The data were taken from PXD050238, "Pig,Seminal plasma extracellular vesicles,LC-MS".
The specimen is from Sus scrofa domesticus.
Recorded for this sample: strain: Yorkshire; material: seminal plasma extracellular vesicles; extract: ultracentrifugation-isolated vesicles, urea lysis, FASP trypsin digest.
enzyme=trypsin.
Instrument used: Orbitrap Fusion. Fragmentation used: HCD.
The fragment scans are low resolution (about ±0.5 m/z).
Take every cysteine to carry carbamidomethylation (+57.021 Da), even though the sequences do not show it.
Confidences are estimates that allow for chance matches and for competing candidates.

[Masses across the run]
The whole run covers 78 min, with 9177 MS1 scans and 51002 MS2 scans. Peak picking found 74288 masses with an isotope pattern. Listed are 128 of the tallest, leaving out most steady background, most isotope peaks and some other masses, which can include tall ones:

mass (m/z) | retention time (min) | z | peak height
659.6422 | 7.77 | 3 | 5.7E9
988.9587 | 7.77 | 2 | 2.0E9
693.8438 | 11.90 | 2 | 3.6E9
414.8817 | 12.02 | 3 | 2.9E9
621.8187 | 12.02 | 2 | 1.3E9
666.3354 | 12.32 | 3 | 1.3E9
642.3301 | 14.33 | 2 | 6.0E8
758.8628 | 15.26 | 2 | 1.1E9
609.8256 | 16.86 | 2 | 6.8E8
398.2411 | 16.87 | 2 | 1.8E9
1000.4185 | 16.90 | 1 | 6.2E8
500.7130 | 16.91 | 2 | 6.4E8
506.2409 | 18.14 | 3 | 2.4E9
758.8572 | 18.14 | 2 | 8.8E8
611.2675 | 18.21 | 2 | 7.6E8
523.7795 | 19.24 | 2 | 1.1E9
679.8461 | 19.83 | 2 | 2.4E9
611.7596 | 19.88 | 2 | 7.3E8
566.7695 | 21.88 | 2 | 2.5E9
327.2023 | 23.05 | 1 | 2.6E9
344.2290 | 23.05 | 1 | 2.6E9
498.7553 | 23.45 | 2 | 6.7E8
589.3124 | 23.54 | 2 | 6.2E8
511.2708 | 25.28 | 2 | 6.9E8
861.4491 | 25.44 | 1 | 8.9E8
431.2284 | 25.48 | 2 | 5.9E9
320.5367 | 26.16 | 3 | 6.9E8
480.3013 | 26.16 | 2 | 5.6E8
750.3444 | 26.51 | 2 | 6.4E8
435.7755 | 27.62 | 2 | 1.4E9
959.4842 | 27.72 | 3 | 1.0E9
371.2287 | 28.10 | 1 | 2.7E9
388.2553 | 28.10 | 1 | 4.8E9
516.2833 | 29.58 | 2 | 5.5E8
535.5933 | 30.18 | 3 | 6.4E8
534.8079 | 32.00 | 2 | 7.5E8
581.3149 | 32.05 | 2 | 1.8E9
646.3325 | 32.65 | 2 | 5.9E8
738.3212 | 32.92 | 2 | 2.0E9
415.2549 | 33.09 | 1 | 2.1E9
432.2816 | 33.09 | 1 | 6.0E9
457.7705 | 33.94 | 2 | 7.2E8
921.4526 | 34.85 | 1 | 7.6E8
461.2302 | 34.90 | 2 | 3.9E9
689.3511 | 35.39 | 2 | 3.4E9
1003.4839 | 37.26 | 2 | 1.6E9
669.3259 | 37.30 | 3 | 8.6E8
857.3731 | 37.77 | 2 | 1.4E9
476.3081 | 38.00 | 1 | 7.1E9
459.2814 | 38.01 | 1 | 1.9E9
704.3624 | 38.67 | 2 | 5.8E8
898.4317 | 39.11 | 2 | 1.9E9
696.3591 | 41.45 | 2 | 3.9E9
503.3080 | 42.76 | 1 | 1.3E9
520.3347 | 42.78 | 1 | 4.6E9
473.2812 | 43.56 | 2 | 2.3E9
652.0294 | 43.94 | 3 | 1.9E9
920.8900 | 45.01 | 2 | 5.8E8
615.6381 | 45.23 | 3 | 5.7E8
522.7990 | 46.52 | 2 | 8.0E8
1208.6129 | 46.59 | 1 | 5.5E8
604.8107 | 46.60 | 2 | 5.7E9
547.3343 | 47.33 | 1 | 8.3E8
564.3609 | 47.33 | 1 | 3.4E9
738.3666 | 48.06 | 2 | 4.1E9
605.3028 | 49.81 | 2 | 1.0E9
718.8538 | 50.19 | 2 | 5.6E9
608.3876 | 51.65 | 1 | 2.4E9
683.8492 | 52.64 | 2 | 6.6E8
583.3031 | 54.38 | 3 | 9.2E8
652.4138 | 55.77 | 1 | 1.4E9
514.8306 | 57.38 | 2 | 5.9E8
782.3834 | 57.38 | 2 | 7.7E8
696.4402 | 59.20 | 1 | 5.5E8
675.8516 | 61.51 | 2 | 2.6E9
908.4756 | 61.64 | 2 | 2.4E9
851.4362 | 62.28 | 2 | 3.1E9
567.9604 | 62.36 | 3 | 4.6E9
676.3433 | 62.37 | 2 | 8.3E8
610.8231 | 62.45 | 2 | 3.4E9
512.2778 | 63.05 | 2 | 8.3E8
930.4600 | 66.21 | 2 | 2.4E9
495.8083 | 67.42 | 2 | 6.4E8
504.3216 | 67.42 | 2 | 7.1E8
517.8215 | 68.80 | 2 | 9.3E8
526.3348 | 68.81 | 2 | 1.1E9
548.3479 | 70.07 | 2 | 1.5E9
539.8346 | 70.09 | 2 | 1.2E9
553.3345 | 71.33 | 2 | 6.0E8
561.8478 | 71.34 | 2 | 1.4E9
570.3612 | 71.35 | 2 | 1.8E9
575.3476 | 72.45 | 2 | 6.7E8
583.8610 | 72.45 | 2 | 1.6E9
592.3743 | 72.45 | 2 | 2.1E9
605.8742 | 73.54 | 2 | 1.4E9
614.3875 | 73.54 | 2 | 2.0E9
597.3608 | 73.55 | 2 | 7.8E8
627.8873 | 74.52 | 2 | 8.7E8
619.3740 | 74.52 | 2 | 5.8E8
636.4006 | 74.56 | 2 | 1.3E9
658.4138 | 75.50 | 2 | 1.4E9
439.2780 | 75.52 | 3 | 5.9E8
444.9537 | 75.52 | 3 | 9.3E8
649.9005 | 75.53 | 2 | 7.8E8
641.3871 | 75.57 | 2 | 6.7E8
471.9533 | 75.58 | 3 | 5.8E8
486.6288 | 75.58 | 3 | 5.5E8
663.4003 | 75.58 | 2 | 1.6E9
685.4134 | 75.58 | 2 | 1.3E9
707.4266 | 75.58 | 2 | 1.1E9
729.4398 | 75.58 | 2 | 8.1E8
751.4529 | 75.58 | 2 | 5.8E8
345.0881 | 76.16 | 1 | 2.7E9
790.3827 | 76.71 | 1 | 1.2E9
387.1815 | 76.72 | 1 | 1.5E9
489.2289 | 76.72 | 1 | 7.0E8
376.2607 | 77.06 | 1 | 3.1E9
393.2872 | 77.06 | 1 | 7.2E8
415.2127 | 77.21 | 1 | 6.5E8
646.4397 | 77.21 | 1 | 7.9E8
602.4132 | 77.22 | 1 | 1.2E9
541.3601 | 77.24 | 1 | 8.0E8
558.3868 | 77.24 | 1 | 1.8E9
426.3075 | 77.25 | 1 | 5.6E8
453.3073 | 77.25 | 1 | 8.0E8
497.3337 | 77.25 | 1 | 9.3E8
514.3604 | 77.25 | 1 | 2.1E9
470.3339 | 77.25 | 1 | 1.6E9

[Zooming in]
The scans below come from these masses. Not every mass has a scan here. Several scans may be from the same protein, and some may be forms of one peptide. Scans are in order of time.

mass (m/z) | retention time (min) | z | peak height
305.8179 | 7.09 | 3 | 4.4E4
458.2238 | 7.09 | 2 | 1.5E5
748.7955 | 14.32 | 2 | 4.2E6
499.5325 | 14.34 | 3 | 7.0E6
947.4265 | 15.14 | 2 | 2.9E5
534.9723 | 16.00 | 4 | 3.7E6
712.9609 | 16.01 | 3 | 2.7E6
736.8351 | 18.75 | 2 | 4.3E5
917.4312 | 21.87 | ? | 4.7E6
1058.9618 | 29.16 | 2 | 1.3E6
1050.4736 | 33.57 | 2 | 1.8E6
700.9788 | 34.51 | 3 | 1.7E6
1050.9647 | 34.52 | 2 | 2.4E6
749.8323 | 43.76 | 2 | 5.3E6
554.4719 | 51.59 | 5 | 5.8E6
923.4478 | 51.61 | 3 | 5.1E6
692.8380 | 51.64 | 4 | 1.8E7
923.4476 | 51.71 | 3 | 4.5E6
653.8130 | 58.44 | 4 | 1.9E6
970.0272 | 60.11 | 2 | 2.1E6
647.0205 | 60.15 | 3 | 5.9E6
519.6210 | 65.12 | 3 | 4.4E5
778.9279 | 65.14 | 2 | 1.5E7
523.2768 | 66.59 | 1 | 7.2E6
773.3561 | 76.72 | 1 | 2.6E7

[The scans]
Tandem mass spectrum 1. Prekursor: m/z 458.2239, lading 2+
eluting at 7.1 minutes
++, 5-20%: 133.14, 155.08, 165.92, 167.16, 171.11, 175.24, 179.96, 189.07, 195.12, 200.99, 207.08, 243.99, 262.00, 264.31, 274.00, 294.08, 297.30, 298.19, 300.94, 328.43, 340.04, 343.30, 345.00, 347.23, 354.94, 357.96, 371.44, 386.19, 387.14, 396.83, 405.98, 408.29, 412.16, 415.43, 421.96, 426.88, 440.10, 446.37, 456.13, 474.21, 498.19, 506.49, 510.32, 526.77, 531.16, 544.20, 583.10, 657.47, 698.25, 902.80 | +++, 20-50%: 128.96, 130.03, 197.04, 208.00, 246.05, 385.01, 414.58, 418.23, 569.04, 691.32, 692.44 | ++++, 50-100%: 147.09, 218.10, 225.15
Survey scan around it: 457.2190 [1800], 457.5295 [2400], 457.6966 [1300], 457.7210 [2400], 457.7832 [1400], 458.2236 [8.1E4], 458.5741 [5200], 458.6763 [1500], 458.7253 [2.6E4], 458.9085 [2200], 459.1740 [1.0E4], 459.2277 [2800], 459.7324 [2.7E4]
Candidate sequences:
1. SHCIAEAK: 0.99
Matched peaks: y1 = 147.09, a2 = 197.04, b2-18 = 207.08, y2 = 218.10, b2 = 225.15, y3 = 347.23, b3 = 385.01, b3 isotope = 386.19, y4 = 418.23, b4 = 498.19, y5 = 531.16, y6 = 691.32, b6 = 698.25

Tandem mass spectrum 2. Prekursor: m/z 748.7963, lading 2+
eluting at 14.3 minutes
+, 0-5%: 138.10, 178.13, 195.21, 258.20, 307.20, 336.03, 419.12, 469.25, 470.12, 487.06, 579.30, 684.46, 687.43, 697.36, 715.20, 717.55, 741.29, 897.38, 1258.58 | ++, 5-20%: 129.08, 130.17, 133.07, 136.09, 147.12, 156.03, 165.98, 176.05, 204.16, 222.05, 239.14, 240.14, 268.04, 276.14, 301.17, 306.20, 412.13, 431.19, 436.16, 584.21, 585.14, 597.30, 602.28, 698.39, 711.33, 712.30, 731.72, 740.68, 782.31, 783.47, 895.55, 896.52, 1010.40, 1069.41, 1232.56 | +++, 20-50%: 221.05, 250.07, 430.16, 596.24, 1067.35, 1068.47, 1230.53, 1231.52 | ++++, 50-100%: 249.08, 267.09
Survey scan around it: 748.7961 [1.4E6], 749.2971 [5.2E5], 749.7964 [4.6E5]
Candidate sequences:
1. EHYGDLADCCEK: 0.99
Matched peaks: y1-18 = 129.08, Y immonium = 136.09, y1 = 147.12, a2 = 239.14, b2-18 = 249.08, y2-18 = 258.20, b2 = 267.09, y2 = 276.14, b3-18 = 412.13, y3-17 = 419.12, b3 = 430.16, y3 = 436.16, b4-18 = 469.25, b4 = 487.06, y4-17 = 579.30, b5-18 = 584.21, y4 = 596.24, y4 isotope = 597.30, b5 = 602.28, y11^2+ = 684.46, b6-18 = 697.36, y5 = 711.33, y5 isotope = 712.30, b6 = 715.20, y6 = 782.31, y6 isotope = 783.47, y7 = 895.55, y7 isotope = 896.52, y8 = 1010.40, y9 = 1067.35, y10 = 1230.53

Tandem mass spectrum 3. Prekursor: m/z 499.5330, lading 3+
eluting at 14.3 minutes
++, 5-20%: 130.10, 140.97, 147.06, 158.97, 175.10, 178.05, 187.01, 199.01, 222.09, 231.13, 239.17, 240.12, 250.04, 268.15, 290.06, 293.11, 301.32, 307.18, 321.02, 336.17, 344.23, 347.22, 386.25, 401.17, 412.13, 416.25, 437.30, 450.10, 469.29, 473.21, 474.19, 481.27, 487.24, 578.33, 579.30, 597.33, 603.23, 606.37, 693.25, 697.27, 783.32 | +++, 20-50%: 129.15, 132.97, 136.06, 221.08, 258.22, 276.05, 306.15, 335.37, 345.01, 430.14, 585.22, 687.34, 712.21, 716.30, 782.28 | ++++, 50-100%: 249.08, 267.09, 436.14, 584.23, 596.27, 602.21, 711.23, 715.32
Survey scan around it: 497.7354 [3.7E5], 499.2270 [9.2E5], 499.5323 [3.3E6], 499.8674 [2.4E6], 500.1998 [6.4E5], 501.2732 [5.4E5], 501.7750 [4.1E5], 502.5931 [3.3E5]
The same neutral mass as scan 2, in a different charge state and at about the same time. Recurring here: scan 2's b5, b6, y1, y2, y3, y4, y5 and y6.
Candidate sequences:
1. EHYGDLADCCEK: 0.99
Matched peaks: Y immonium = 136.06, y1 = 147.06, b2-18 = 249.08, b2 = 267.09, y2 = 276.05, y5-18^2+ = 347.22, b3-18 = 412.13, b3 = 430.14, y3 = 436.14, y3 isotope = 437.30, b4 = 487.24, b5-18 = 584.23, b5-18 isotope = 585.22, y4 = 596.27, y4 isotope = 597.33, b5 = 602.21, b5 isotope = 603.23, y5-18 = 693.25, b6-18 = 697.27, y5 = 711.23, y5 isotope = 712.21, b6 = 715.32, b6 isotope = 716.30, y6 = 782.28, y6 isotope = 783.32

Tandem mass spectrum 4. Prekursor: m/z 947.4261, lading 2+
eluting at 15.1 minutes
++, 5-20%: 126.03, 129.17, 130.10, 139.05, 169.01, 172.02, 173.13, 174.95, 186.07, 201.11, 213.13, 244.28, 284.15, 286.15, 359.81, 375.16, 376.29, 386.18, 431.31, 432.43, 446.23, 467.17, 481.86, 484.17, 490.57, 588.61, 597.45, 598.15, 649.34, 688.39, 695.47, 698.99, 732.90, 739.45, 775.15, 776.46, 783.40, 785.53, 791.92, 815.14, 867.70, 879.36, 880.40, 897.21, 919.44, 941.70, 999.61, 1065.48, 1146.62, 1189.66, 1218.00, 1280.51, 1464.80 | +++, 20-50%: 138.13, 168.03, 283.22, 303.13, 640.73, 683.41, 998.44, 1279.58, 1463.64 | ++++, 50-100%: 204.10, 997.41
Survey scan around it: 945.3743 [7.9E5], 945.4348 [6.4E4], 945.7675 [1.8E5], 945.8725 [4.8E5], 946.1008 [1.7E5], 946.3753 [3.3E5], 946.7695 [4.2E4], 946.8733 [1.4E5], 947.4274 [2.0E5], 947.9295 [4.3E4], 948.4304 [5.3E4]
Candidate sequences:
1. AEETPSPGQPGCPGPEQR: 0.90
Matched peaks: b2 = 201.11, y2-17 = 286.15, y2 = 303.13, b4 = 431.31, y12^2+ = 640.73, y6 = 683.41, b9-18 = 879.36, b9-17 = 880.40, y9 = 997.41, y9 isotope = 998.44, y12 = 1279.58, y12 isotope = 1280.51, y14 = 1463.64, y14 isotope = 1464.80

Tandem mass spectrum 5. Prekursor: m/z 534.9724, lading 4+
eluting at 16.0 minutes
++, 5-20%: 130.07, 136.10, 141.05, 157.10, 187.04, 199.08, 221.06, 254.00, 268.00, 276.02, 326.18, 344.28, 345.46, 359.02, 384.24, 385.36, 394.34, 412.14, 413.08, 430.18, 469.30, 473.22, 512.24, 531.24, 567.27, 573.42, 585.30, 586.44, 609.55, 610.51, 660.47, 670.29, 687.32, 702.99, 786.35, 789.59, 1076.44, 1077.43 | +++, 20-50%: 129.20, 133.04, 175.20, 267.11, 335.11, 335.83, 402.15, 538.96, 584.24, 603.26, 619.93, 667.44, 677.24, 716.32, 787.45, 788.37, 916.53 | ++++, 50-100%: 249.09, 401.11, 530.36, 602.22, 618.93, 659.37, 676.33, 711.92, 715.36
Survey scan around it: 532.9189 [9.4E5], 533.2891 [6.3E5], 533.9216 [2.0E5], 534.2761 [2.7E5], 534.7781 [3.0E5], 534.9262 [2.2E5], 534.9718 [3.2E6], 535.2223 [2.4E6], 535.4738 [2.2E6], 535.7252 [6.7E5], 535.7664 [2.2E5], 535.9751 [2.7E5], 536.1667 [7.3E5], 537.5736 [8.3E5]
Relative to scan 2, this peptide measures about 640.28 Da heavier. The peaks in common include that scan's b2, b3, b5 and b6. Shifted by that mass: that scan's y1 to 787.45 (y6 here), y2 to 916.53 (y7 here), y3 to 1076.44 (y8 here).
Candidate sequences:
1. EHYGDLADCCEKEEPER: 0.99
Matched peaks: Y immonium = 136.10, y1 = 175.20, b2 = 267.11, y3-17 = 384.24, y3 = 401.11, y3 isotope = 402.15, b3 = 430.18, y4 = 530.36, y8^2+ = 538.96, b5-18 = 584.24, b5-18 isotope = 585.30, b5 = 602.22, b5 isotope = 603.26, y9^2+ = 618.93, y5 = 659.37, y5 isotope = 660.47, y16^3+ = 670.29, a6 = 687.32, y11-18^2+ = 702.99, y11^2+ = 711.92, b6 = 715.36, b6 isotope = 716.32, b7 = 786.35, y6 = 787.45, y7 = 916.53, y8 = 1076.44, y8 isotope = 1077.43

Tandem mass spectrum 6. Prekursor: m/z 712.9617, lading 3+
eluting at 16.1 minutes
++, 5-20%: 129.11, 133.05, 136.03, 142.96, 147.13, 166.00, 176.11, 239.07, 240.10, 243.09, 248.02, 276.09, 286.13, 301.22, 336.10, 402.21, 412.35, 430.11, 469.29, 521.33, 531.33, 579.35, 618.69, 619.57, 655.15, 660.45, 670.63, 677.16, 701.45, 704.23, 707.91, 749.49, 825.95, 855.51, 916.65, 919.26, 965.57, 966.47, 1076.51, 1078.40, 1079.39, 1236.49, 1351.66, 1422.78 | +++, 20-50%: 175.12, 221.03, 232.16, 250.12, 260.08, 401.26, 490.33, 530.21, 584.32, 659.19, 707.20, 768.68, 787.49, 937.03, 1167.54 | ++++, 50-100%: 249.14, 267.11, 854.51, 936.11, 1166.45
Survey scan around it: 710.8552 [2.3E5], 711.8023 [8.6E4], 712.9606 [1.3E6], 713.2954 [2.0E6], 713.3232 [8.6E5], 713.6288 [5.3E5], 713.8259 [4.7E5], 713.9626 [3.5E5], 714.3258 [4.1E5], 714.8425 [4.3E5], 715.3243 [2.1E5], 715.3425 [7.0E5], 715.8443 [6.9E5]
The same neutral mass as scan 5, at another charge and at about the same time. The peaks in common include that scan's b2, b3, y1, y3, y4, y5, y6 and y8.
Candidate sequences:
1. EHYGDLADCCEKEEPER: 0.99
Matched peaks: Y immonium = 136.03, y1 = 175.12, a2 = 239.07, b2-18 = 249.14, b2 = 267.11, y2-18 = 286.13, y3 = 401.26, b3 = 430.11, y4 = 530.21, b16^3+ = 655.15, y5 = 659.19, precursor-18^3+ = 707.20, y12^2+ = 768.68, y6 = 787.49, y13^2+ = 825.95, y14^2+ = 854.51, y15^2+ = 936.11, y8 = 1076.51, y9 = 1236.49, y10 = 1351.66

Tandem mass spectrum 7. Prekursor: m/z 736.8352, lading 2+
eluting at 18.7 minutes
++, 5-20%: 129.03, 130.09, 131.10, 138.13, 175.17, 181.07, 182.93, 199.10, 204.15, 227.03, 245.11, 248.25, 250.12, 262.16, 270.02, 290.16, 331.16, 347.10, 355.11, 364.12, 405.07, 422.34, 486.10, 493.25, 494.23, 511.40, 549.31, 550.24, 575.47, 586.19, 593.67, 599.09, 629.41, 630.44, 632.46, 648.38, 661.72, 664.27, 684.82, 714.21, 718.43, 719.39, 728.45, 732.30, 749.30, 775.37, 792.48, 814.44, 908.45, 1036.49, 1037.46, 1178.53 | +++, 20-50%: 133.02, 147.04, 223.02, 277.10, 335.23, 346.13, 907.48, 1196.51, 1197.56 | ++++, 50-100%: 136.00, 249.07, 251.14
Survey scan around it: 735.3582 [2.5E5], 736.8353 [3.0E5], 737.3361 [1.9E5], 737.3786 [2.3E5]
Candidate sequences:
1. YICEN(+0.98)QDTISTK: 0.95
Matched peaks: y1-18 = 129.03, y1-17 = 130.09, y1 = 147.04, y2 = 248.25, a2 = 249.07, b2 = 277.10, y3 = 335.23, y5 = 549.31, b5-17 or y6 = 664.27, y7-17 = 775.37, y7 = 792.48, y8 = 907.48, y8 isotope = 908.45, y9 = 1036.49, y9 isotope = 1037.46, y10-18 = 1178.53, y10 = 1196.51

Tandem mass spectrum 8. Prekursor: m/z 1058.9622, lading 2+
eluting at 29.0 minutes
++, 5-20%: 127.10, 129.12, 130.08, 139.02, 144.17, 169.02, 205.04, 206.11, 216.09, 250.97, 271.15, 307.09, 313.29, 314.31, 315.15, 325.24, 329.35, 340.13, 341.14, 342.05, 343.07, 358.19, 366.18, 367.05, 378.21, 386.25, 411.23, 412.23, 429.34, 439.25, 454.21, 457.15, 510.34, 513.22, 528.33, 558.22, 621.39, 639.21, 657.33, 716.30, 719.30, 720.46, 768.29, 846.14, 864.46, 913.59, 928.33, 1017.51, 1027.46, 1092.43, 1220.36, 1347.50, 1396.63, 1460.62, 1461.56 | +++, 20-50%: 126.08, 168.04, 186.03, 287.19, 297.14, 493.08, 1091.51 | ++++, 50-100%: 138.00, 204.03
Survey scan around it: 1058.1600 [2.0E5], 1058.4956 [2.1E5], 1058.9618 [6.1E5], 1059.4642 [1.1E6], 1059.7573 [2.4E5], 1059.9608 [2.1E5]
Candidate sequences:
1. VSQAAAELQQYCM(+15.99)QN(+0.98)ACK: 0.95
Matched peaks: y1-18 = 129.12, a3 = 287.19, b3-18 = 297.14, y2 = 307.09, b3 = 315.15, a4 = 358.19, y3 = 378.21, b4 = 386.25, b5-18 = 439.25, b5 = 457.15, y4 = 493.08, b6-18 = 510.34, b6 = 528.33, y5 = 621.39, b7-18 = 639.21, b7 = 657.33, y6 = 768.29, y7 = 928.33, y8 = 1091.51, y8 isotope = 1092.43, y10 = 1347.50, y11 = 1460.62, y11 isotope = 1461.56

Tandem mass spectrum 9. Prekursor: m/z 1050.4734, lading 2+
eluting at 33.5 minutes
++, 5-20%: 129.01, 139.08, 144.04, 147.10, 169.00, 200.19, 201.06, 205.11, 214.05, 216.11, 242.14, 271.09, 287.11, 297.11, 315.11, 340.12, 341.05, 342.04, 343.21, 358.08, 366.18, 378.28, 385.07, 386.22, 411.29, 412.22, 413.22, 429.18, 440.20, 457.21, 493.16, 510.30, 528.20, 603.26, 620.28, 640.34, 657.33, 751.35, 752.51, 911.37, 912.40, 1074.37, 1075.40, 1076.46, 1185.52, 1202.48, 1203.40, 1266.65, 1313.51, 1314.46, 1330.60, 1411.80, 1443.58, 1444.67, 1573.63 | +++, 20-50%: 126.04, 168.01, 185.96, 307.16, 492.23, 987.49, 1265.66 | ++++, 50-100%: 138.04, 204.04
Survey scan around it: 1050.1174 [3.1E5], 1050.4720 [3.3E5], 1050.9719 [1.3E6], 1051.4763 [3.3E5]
Relative to scan 8, this peptide measures about 16.98 Da lighter. Shared peaks include scan 8's b3, b4, b5, b6, b7, y2 and y3. Moved by the same mass: scan 8's y6 to 751.35, y7 to 911.37, y8 to 1074.37, y10 to 1330.60, y11 to 1443.58.
Candidate sequences:
1. VSQAAAELQQYCMQNACK: 0.99
Matched peaks: y1-18 = 129.01, y1 = 147.10, a3 = 287.11, b3-18 = 297.11, y2 = 307.16, b3 = 315.11, y3 = 378.28, b4 = 386.22, a5 = 429.18, b5-17 = 440.20, b5 = 457.21, y4 = 492.23, y4 isotope = 493.16, b6-18 = 510.30, b6 = 528.20, y5-17 = 603.26, y5 = 620.28, b7-17 = 640.34, b7 = 657.33, y6 = 751.35, y7 = 911.37, y7 isotope = 912.40, y8 = 1074.37, y8 isotope = 1075.40, y9-17 = 1185.52, y9 = 1202.48, y9 isotope = 1203.40, y10-17 = 1313.51, y10-17 isotope = 1314.46, y10 = 1330.60, y11 = 1443.58, y11 isotope = 1444.67

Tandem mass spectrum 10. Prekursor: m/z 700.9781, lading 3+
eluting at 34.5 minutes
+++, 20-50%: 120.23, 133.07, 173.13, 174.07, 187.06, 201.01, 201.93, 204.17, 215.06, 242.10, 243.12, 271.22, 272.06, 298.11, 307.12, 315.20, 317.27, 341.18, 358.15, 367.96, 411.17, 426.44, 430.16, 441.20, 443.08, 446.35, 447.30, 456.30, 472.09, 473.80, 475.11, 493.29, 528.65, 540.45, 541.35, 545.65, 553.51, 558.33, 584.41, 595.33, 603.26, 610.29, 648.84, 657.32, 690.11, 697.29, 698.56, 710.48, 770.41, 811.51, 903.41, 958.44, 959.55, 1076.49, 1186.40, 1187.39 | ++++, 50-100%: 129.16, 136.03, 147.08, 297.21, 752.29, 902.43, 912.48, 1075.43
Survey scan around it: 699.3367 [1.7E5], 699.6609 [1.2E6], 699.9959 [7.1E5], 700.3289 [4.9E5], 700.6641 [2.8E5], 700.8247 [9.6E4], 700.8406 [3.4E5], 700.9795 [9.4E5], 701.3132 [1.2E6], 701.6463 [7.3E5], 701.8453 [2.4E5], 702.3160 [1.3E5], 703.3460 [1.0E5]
Against scan 9, this peptide measures about 0.98 Da heavier. Recurring here: that scan's b3, b7, y1 and y2.
Candidate sequences:
1. VSQAAAELQQYCMQN(+0.98)ACK: 0.95
Matched peaks: y1-18 = 129.16, Y immonium = 136.03, y1 = 147.08, b2 = 187.06, b3-18 = 297.21, y2 = 307.12, b3 = 315.20, y4-18 = 475.11, y4 = 493.29, b11^2+ = 595.33, y5-18 = 603.26, b7 = 657.32, y6 = 752.29, b8 = 770.41, y7 = 912.48, y8 = 1075.43, y8 isotope = 1076.49, y9-17 = 1186.40, y9-17 isotope = 1187.39

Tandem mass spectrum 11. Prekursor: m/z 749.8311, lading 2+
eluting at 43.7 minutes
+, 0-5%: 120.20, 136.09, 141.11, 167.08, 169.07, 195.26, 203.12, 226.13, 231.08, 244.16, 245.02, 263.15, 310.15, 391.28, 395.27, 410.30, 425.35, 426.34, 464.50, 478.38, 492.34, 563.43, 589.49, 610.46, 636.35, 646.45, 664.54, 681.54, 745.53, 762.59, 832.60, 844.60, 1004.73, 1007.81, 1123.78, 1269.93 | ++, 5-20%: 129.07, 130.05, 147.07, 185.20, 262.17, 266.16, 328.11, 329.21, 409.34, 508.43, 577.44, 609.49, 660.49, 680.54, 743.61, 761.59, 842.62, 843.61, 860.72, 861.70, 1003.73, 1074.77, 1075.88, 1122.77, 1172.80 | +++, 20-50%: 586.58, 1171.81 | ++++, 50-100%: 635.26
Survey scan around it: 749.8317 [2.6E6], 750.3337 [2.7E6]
Candidate sequences:
1. DDPPACYATVFDK: 0.99
Matched peaks: F immonium = 120.20, y1-18 = 129.07, Y immonium = 136.09, y1 = 147.07, a2 = 203.12, b2 = 231.08, y2 = 262.17, b3-18 = 310.15, b3 = 328.11, y3-18 = 391.28, y3 = 409.34, y3 isotope = 410.30, b4 = 425.35, b5-18 = 478.38, y4 = 508.43, y10^2+ = 586.58, y5 = 609.49, y11^2+ = 635.26, y6 = 680.54, y6 isotope = 681.54, y7 = 843.61, y7 isotope = 844.60, y8 = 1003.73, y8 isotope = 1004.73, y9 = 1074.77, y9 isotope = 1075.88, y10 = 1171.81, y10 isotope = 1172.80

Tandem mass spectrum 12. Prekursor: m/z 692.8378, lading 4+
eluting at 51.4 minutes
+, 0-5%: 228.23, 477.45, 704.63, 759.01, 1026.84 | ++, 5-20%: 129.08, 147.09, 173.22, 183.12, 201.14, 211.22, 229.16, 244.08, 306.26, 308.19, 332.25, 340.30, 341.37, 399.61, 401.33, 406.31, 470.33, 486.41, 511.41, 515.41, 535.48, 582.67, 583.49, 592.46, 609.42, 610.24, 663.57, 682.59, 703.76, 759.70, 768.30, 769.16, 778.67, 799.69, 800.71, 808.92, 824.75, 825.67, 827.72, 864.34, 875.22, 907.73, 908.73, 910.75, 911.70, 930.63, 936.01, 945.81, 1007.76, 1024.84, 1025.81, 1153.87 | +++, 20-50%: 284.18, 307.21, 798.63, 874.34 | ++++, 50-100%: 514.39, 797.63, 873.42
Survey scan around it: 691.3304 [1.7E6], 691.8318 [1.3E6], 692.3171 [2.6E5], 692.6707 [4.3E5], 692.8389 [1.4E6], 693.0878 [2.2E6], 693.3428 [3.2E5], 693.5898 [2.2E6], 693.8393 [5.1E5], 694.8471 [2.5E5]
Candidate sequences:
1. RDELPADLNPLEHDFVEDKEVCK: 0.99
Matched peaks: y2 = 307.21, b7^2+ = 399.61, b3 = 401.33, y3 = 406.31, b4 = 514.39, b4 isotope = 515.41, y4 = 535.48, y14^3+ or b15-18^3+ = 582.67, y5 = 663.57, b6 or b12^2+ = 682.59, y11^2+ = 703.76, y12^2+ = 768.30, y6 = 778.67, b7 = 797.63, b7 isotope = 798.63, y13^2+ = 824.75, y14-18^2+ = 864.34, y7 = 907.73, y7 isotope = 908.73, b8 = 910.75, b9-17 = 1007.76, b9 = 1024.84, b9 isotope = 1025.81, y9 = 1153.87

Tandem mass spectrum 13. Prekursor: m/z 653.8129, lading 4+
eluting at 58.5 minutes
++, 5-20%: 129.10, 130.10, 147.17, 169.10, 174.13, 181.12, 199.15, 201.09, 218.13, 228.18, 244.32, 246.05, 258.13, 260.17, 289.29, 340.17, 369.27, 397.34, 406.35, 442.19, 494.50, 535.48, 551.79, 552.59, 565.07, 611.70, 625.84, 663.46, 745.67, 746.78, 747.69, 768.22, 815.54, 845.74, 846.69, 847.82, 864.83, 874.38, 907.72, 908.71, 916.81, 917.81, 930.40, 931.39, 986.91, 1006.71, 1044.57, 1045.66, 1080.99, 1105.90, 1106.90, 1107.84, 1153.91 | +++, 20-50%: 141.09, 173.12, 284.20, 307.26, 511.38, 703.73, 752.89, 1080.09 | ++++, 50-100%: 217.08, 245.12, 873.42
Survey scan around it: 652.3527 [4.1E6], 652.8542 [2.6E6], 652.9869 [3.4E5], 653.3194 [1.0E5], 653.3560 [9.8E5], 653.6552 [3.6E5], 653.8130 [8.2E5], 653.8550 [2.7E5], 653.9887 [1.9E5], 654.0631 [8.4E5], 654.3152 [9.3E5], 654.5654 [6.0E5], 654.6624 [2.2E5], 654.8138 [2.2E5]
Compared with scan 12, this peptide measures about 156.10 Da lighter. Shared peaks include that scan's y2, y3, y4, y5, y7, y11^2+ and y12^2+. Moved by the same mass: scan 12's b3 to 245.12 (b2 here).
Candidate sequences:
1. DELPADLNPLEHDFVEDKEVCK: 0.99
Matched peaks: y1-18 = 129.10, y1 = 147.17, a2 = 217.08, b2 = 245.12, y2-18 = 289.29, y2 = 307.26, b3-18 = 340.17, y3 = 406.35, y4 = 535.48, y5 = 663.46, y11^2+ = 703.73, y12^2+ = 768.22, y13-18^2+ = 815.54, y7 = 907.72, y7 isotope = 908.71, y15^2+ = 930.40, y16^2+ = 986.91, y8 = 1006.71, b20^2+ = 1153.91

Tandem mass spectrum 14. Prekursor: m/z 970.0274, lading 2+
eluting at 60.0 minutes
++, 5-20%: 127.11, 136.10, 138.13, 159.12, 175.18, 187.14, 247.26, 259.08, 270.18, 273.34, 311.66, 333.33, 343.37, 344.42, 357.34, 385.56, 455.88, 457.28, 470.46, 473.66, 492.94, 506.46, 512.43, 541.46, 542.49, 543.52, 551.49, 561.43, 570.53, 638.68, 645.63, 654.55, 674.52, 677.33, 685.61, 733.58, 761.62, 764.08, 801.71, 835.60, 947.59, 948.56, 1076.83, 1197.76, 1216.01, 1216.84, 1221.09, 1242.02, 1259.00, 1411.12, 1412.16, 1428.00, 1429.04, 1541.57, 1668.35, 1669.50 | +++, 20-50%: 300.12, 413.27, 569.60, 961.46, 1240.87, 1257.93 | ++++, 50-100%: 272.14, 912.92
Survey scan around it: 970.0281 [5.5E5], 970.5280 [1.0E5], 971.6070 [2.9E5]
Candidate sequences:
1. DALLVGIPTGSNPFREPR: 0.99
Matched peaks: a2 = 159.12, y1 = 175.18, b2 = 187.14, y2 or a3 = 272.14, b3 = 300.12, a4 = 385.56, b4 = 413.27, b5 = 512.43, a6 = 541.46, b6-18 = 551.49, b6 = 569.60, b6 isotope = 570.53, a7 = 654.55, b8-18 = 761.62, y14^2+ = 764.08, y6 = 801.71, y17^2+ = 912.92, precursor-18^2+ = 961.46, y11 = 1257.93, y11 isotope = 1259.00, y13 = 1428.00, y13 isotope = 1429.04

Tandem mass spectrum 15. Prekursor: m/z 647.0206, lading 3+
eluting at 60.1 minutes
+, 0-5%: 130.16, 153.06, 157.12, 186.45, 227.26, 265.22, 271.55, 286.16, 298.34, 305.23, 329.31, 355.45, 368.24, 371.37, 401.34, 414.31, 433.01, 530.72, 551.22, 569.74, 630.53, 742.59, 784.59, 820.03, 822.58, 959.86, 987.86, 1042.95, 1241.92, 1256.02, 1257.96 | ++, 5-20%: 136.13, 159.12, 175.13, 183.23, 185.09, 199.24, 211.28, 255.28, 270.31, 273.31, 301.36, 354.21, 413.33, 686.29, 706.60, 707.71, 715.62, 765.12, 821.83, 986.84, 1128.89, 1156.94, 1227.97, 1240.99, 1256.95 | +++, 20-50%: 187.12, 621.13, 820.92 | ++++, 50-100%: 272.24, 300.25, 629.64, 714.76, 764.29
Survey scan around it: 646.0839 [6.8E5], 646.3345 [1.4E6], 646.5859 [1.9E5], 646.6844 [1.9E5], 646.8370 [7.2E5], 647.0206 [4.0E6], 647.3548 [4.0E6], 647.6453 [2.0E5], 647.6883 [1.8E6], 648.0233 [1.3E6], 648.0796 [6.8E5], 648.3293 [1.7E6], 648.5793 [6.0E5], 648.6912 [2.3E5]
The same neutral mass as scan 14, at another charge and at about the same time. Recurring here: that scan's b2, b3, b4, y1 and y14^2+.
Candidate sequences:
1. DALLVGIPTGSNPFREPR: 0.99
Matched peaks: y1-18 = 157.12, a2 = 159.12, y1 = 175.13, b2 = 187.12, y2-17 = 255.28, y2 = 272.24, b3 = 300.25, y9^3+ = 354.21, b4 = 413.33, b4 isotope = 414.31, y11^2+ = 629.64, y12^2+ or y5-18 = 686.29, y13^2+ = 714.76, y14^2+ = 764.29, y15^2+ = 820.92

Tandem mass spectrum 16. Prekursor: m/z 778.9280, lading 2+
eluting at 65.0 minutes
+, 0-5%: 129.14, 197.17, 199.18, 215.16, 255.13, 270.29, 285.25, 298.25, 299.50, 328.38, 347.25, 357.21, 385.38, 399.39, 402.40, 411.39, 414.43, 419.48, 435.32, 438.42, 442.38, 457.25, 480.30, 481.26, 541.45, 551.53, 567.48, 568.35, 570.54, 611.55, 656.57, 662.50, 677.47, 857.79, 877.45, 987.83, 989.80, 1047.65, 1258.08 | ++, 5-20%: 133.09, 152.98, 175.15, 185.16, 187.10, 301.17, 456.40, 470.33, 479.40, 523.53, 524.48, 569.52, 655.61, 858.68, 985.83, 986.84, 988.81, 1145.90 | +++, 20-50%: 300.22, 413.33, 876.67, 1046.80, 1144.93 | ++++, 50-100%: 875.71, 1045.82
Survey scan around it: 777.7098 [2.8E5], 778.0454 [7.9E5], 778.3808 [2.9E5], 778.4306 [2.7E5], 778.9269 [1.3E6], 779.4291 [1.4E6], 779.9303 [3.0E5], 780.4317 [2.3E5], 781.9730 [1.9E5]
Compared with scan 15, this peptide measures about 382.20 Da lighter. The peaks in common include that scan's b2, b3, b4 and y1. Moved by the same mass, divided by the ion's charge: that scan's y11^2+ to 438.42 (y8^2+ here), y13^2+ to 523.53 (y10^2+ here).
Candidate sequences:
1. DALLVGIPTGSNPFR: 0.99
Matched peaks: y1 = 175.15, b2 = 187.10, b3 = 300.22, a4 = 385.38, y3-17 = 402.40, b4 = 413.33, b4 isotope = 414.43, y3 = 419.48, y8^2+ = 438.42, y10^2+ = 523.53, a6 = 541.45, b6-18 = 551.53, b6 = 569.52, b6 isotope = 570.54, y6 = 677.47, y8-17 = 858.68, y8 = 875.71, y8 isotope = 876.67, y9 = 988.81, y9 isotope = 989.80, y10 = 1045.82, y10 isotope = 1046.80, y11 = 1144.93, y11 isotope = 1145.90

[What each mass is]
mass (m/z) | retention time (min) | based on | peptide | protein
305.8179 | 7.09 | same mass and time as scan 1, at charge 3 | SHCIAEAK | ALB
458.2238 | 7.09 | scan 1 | SHCIAEAK | ALB
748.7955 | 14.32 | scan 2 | EHYGDLADCCEK | ALB
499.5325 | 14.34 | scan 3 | EHYGDLADCCEK | ALB
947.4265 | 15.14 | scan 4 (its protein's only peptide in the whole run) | AEETPSPGQPGCPGPEQR | CRACD (rests on one peptide)
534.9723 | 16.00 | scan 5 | EHYGDLADCCEKEEPER | ALB
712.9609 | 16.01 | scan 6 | EHYGDLADCCEKEEPER | ALB
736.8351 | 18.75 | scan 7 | YICEN(+0.98)QDTISTK | ALB
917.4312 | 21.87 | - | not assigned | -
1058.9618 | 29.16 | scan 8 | VSQAAAELQQYCM(+15.99)QN(+0.98)ACK | GNG10
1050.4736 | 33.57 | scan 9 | VSQAAAELQQYCMQNACK | GNG10
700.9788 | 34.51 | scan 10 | VSQAAAELQQYCMQN(+0.98)ACK | GNG10
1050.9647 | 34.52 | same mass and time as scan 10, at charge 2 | VSQAAAELQQYCMQN(+0.98)ACK | GNG10
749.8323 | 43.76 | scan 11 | DDPPACYATVFDK | a variant or close relative of ALB
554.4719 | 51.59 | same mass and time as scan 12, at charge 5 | RDELPADLNPLEHDFVEDKEVCK | ALB
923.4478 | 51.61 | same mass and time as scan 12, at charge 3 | RDELPADLNPLEHDFVEDKEVCK | ALB
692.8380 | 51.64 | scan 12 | RDELPADLNPLEHDFVEDKEVCK | ALB
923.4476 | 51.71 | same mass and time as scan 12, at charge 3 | RDELPADLNPLEHDFVEDKEVCK | ALB
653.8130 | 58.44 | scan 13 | DELPADLNPLEHDFVEDKEVCK | ALB
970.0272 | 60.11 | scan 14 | DALLVGIPTGSNPFREPR | GNG10
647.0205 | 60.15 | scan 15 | DALLVGIPTGSNPFREPR | GNG10
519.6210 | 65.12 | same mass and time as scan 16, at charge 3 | DALLVGIPTGSNPFR | GNG10
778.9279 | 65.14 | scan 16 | DALLVGIPTGSNPFR | GNG10
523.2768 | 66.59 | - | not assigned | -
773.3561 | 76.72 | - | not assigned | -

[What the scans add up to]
- Scans 1, 2, 3, 5, 6, 7, 11, 12 and 13: 7 peptides of Albumin (ALB, P08835) or of its close relatives.
- Scans 8, 9, 10, 14, 15 and 16: 3 peptides of Guanine nucleotide-binding protein subunit gamma (GNG10, A0A4X1V6Y8). These scans cover residues 28-63 of its 68 residues.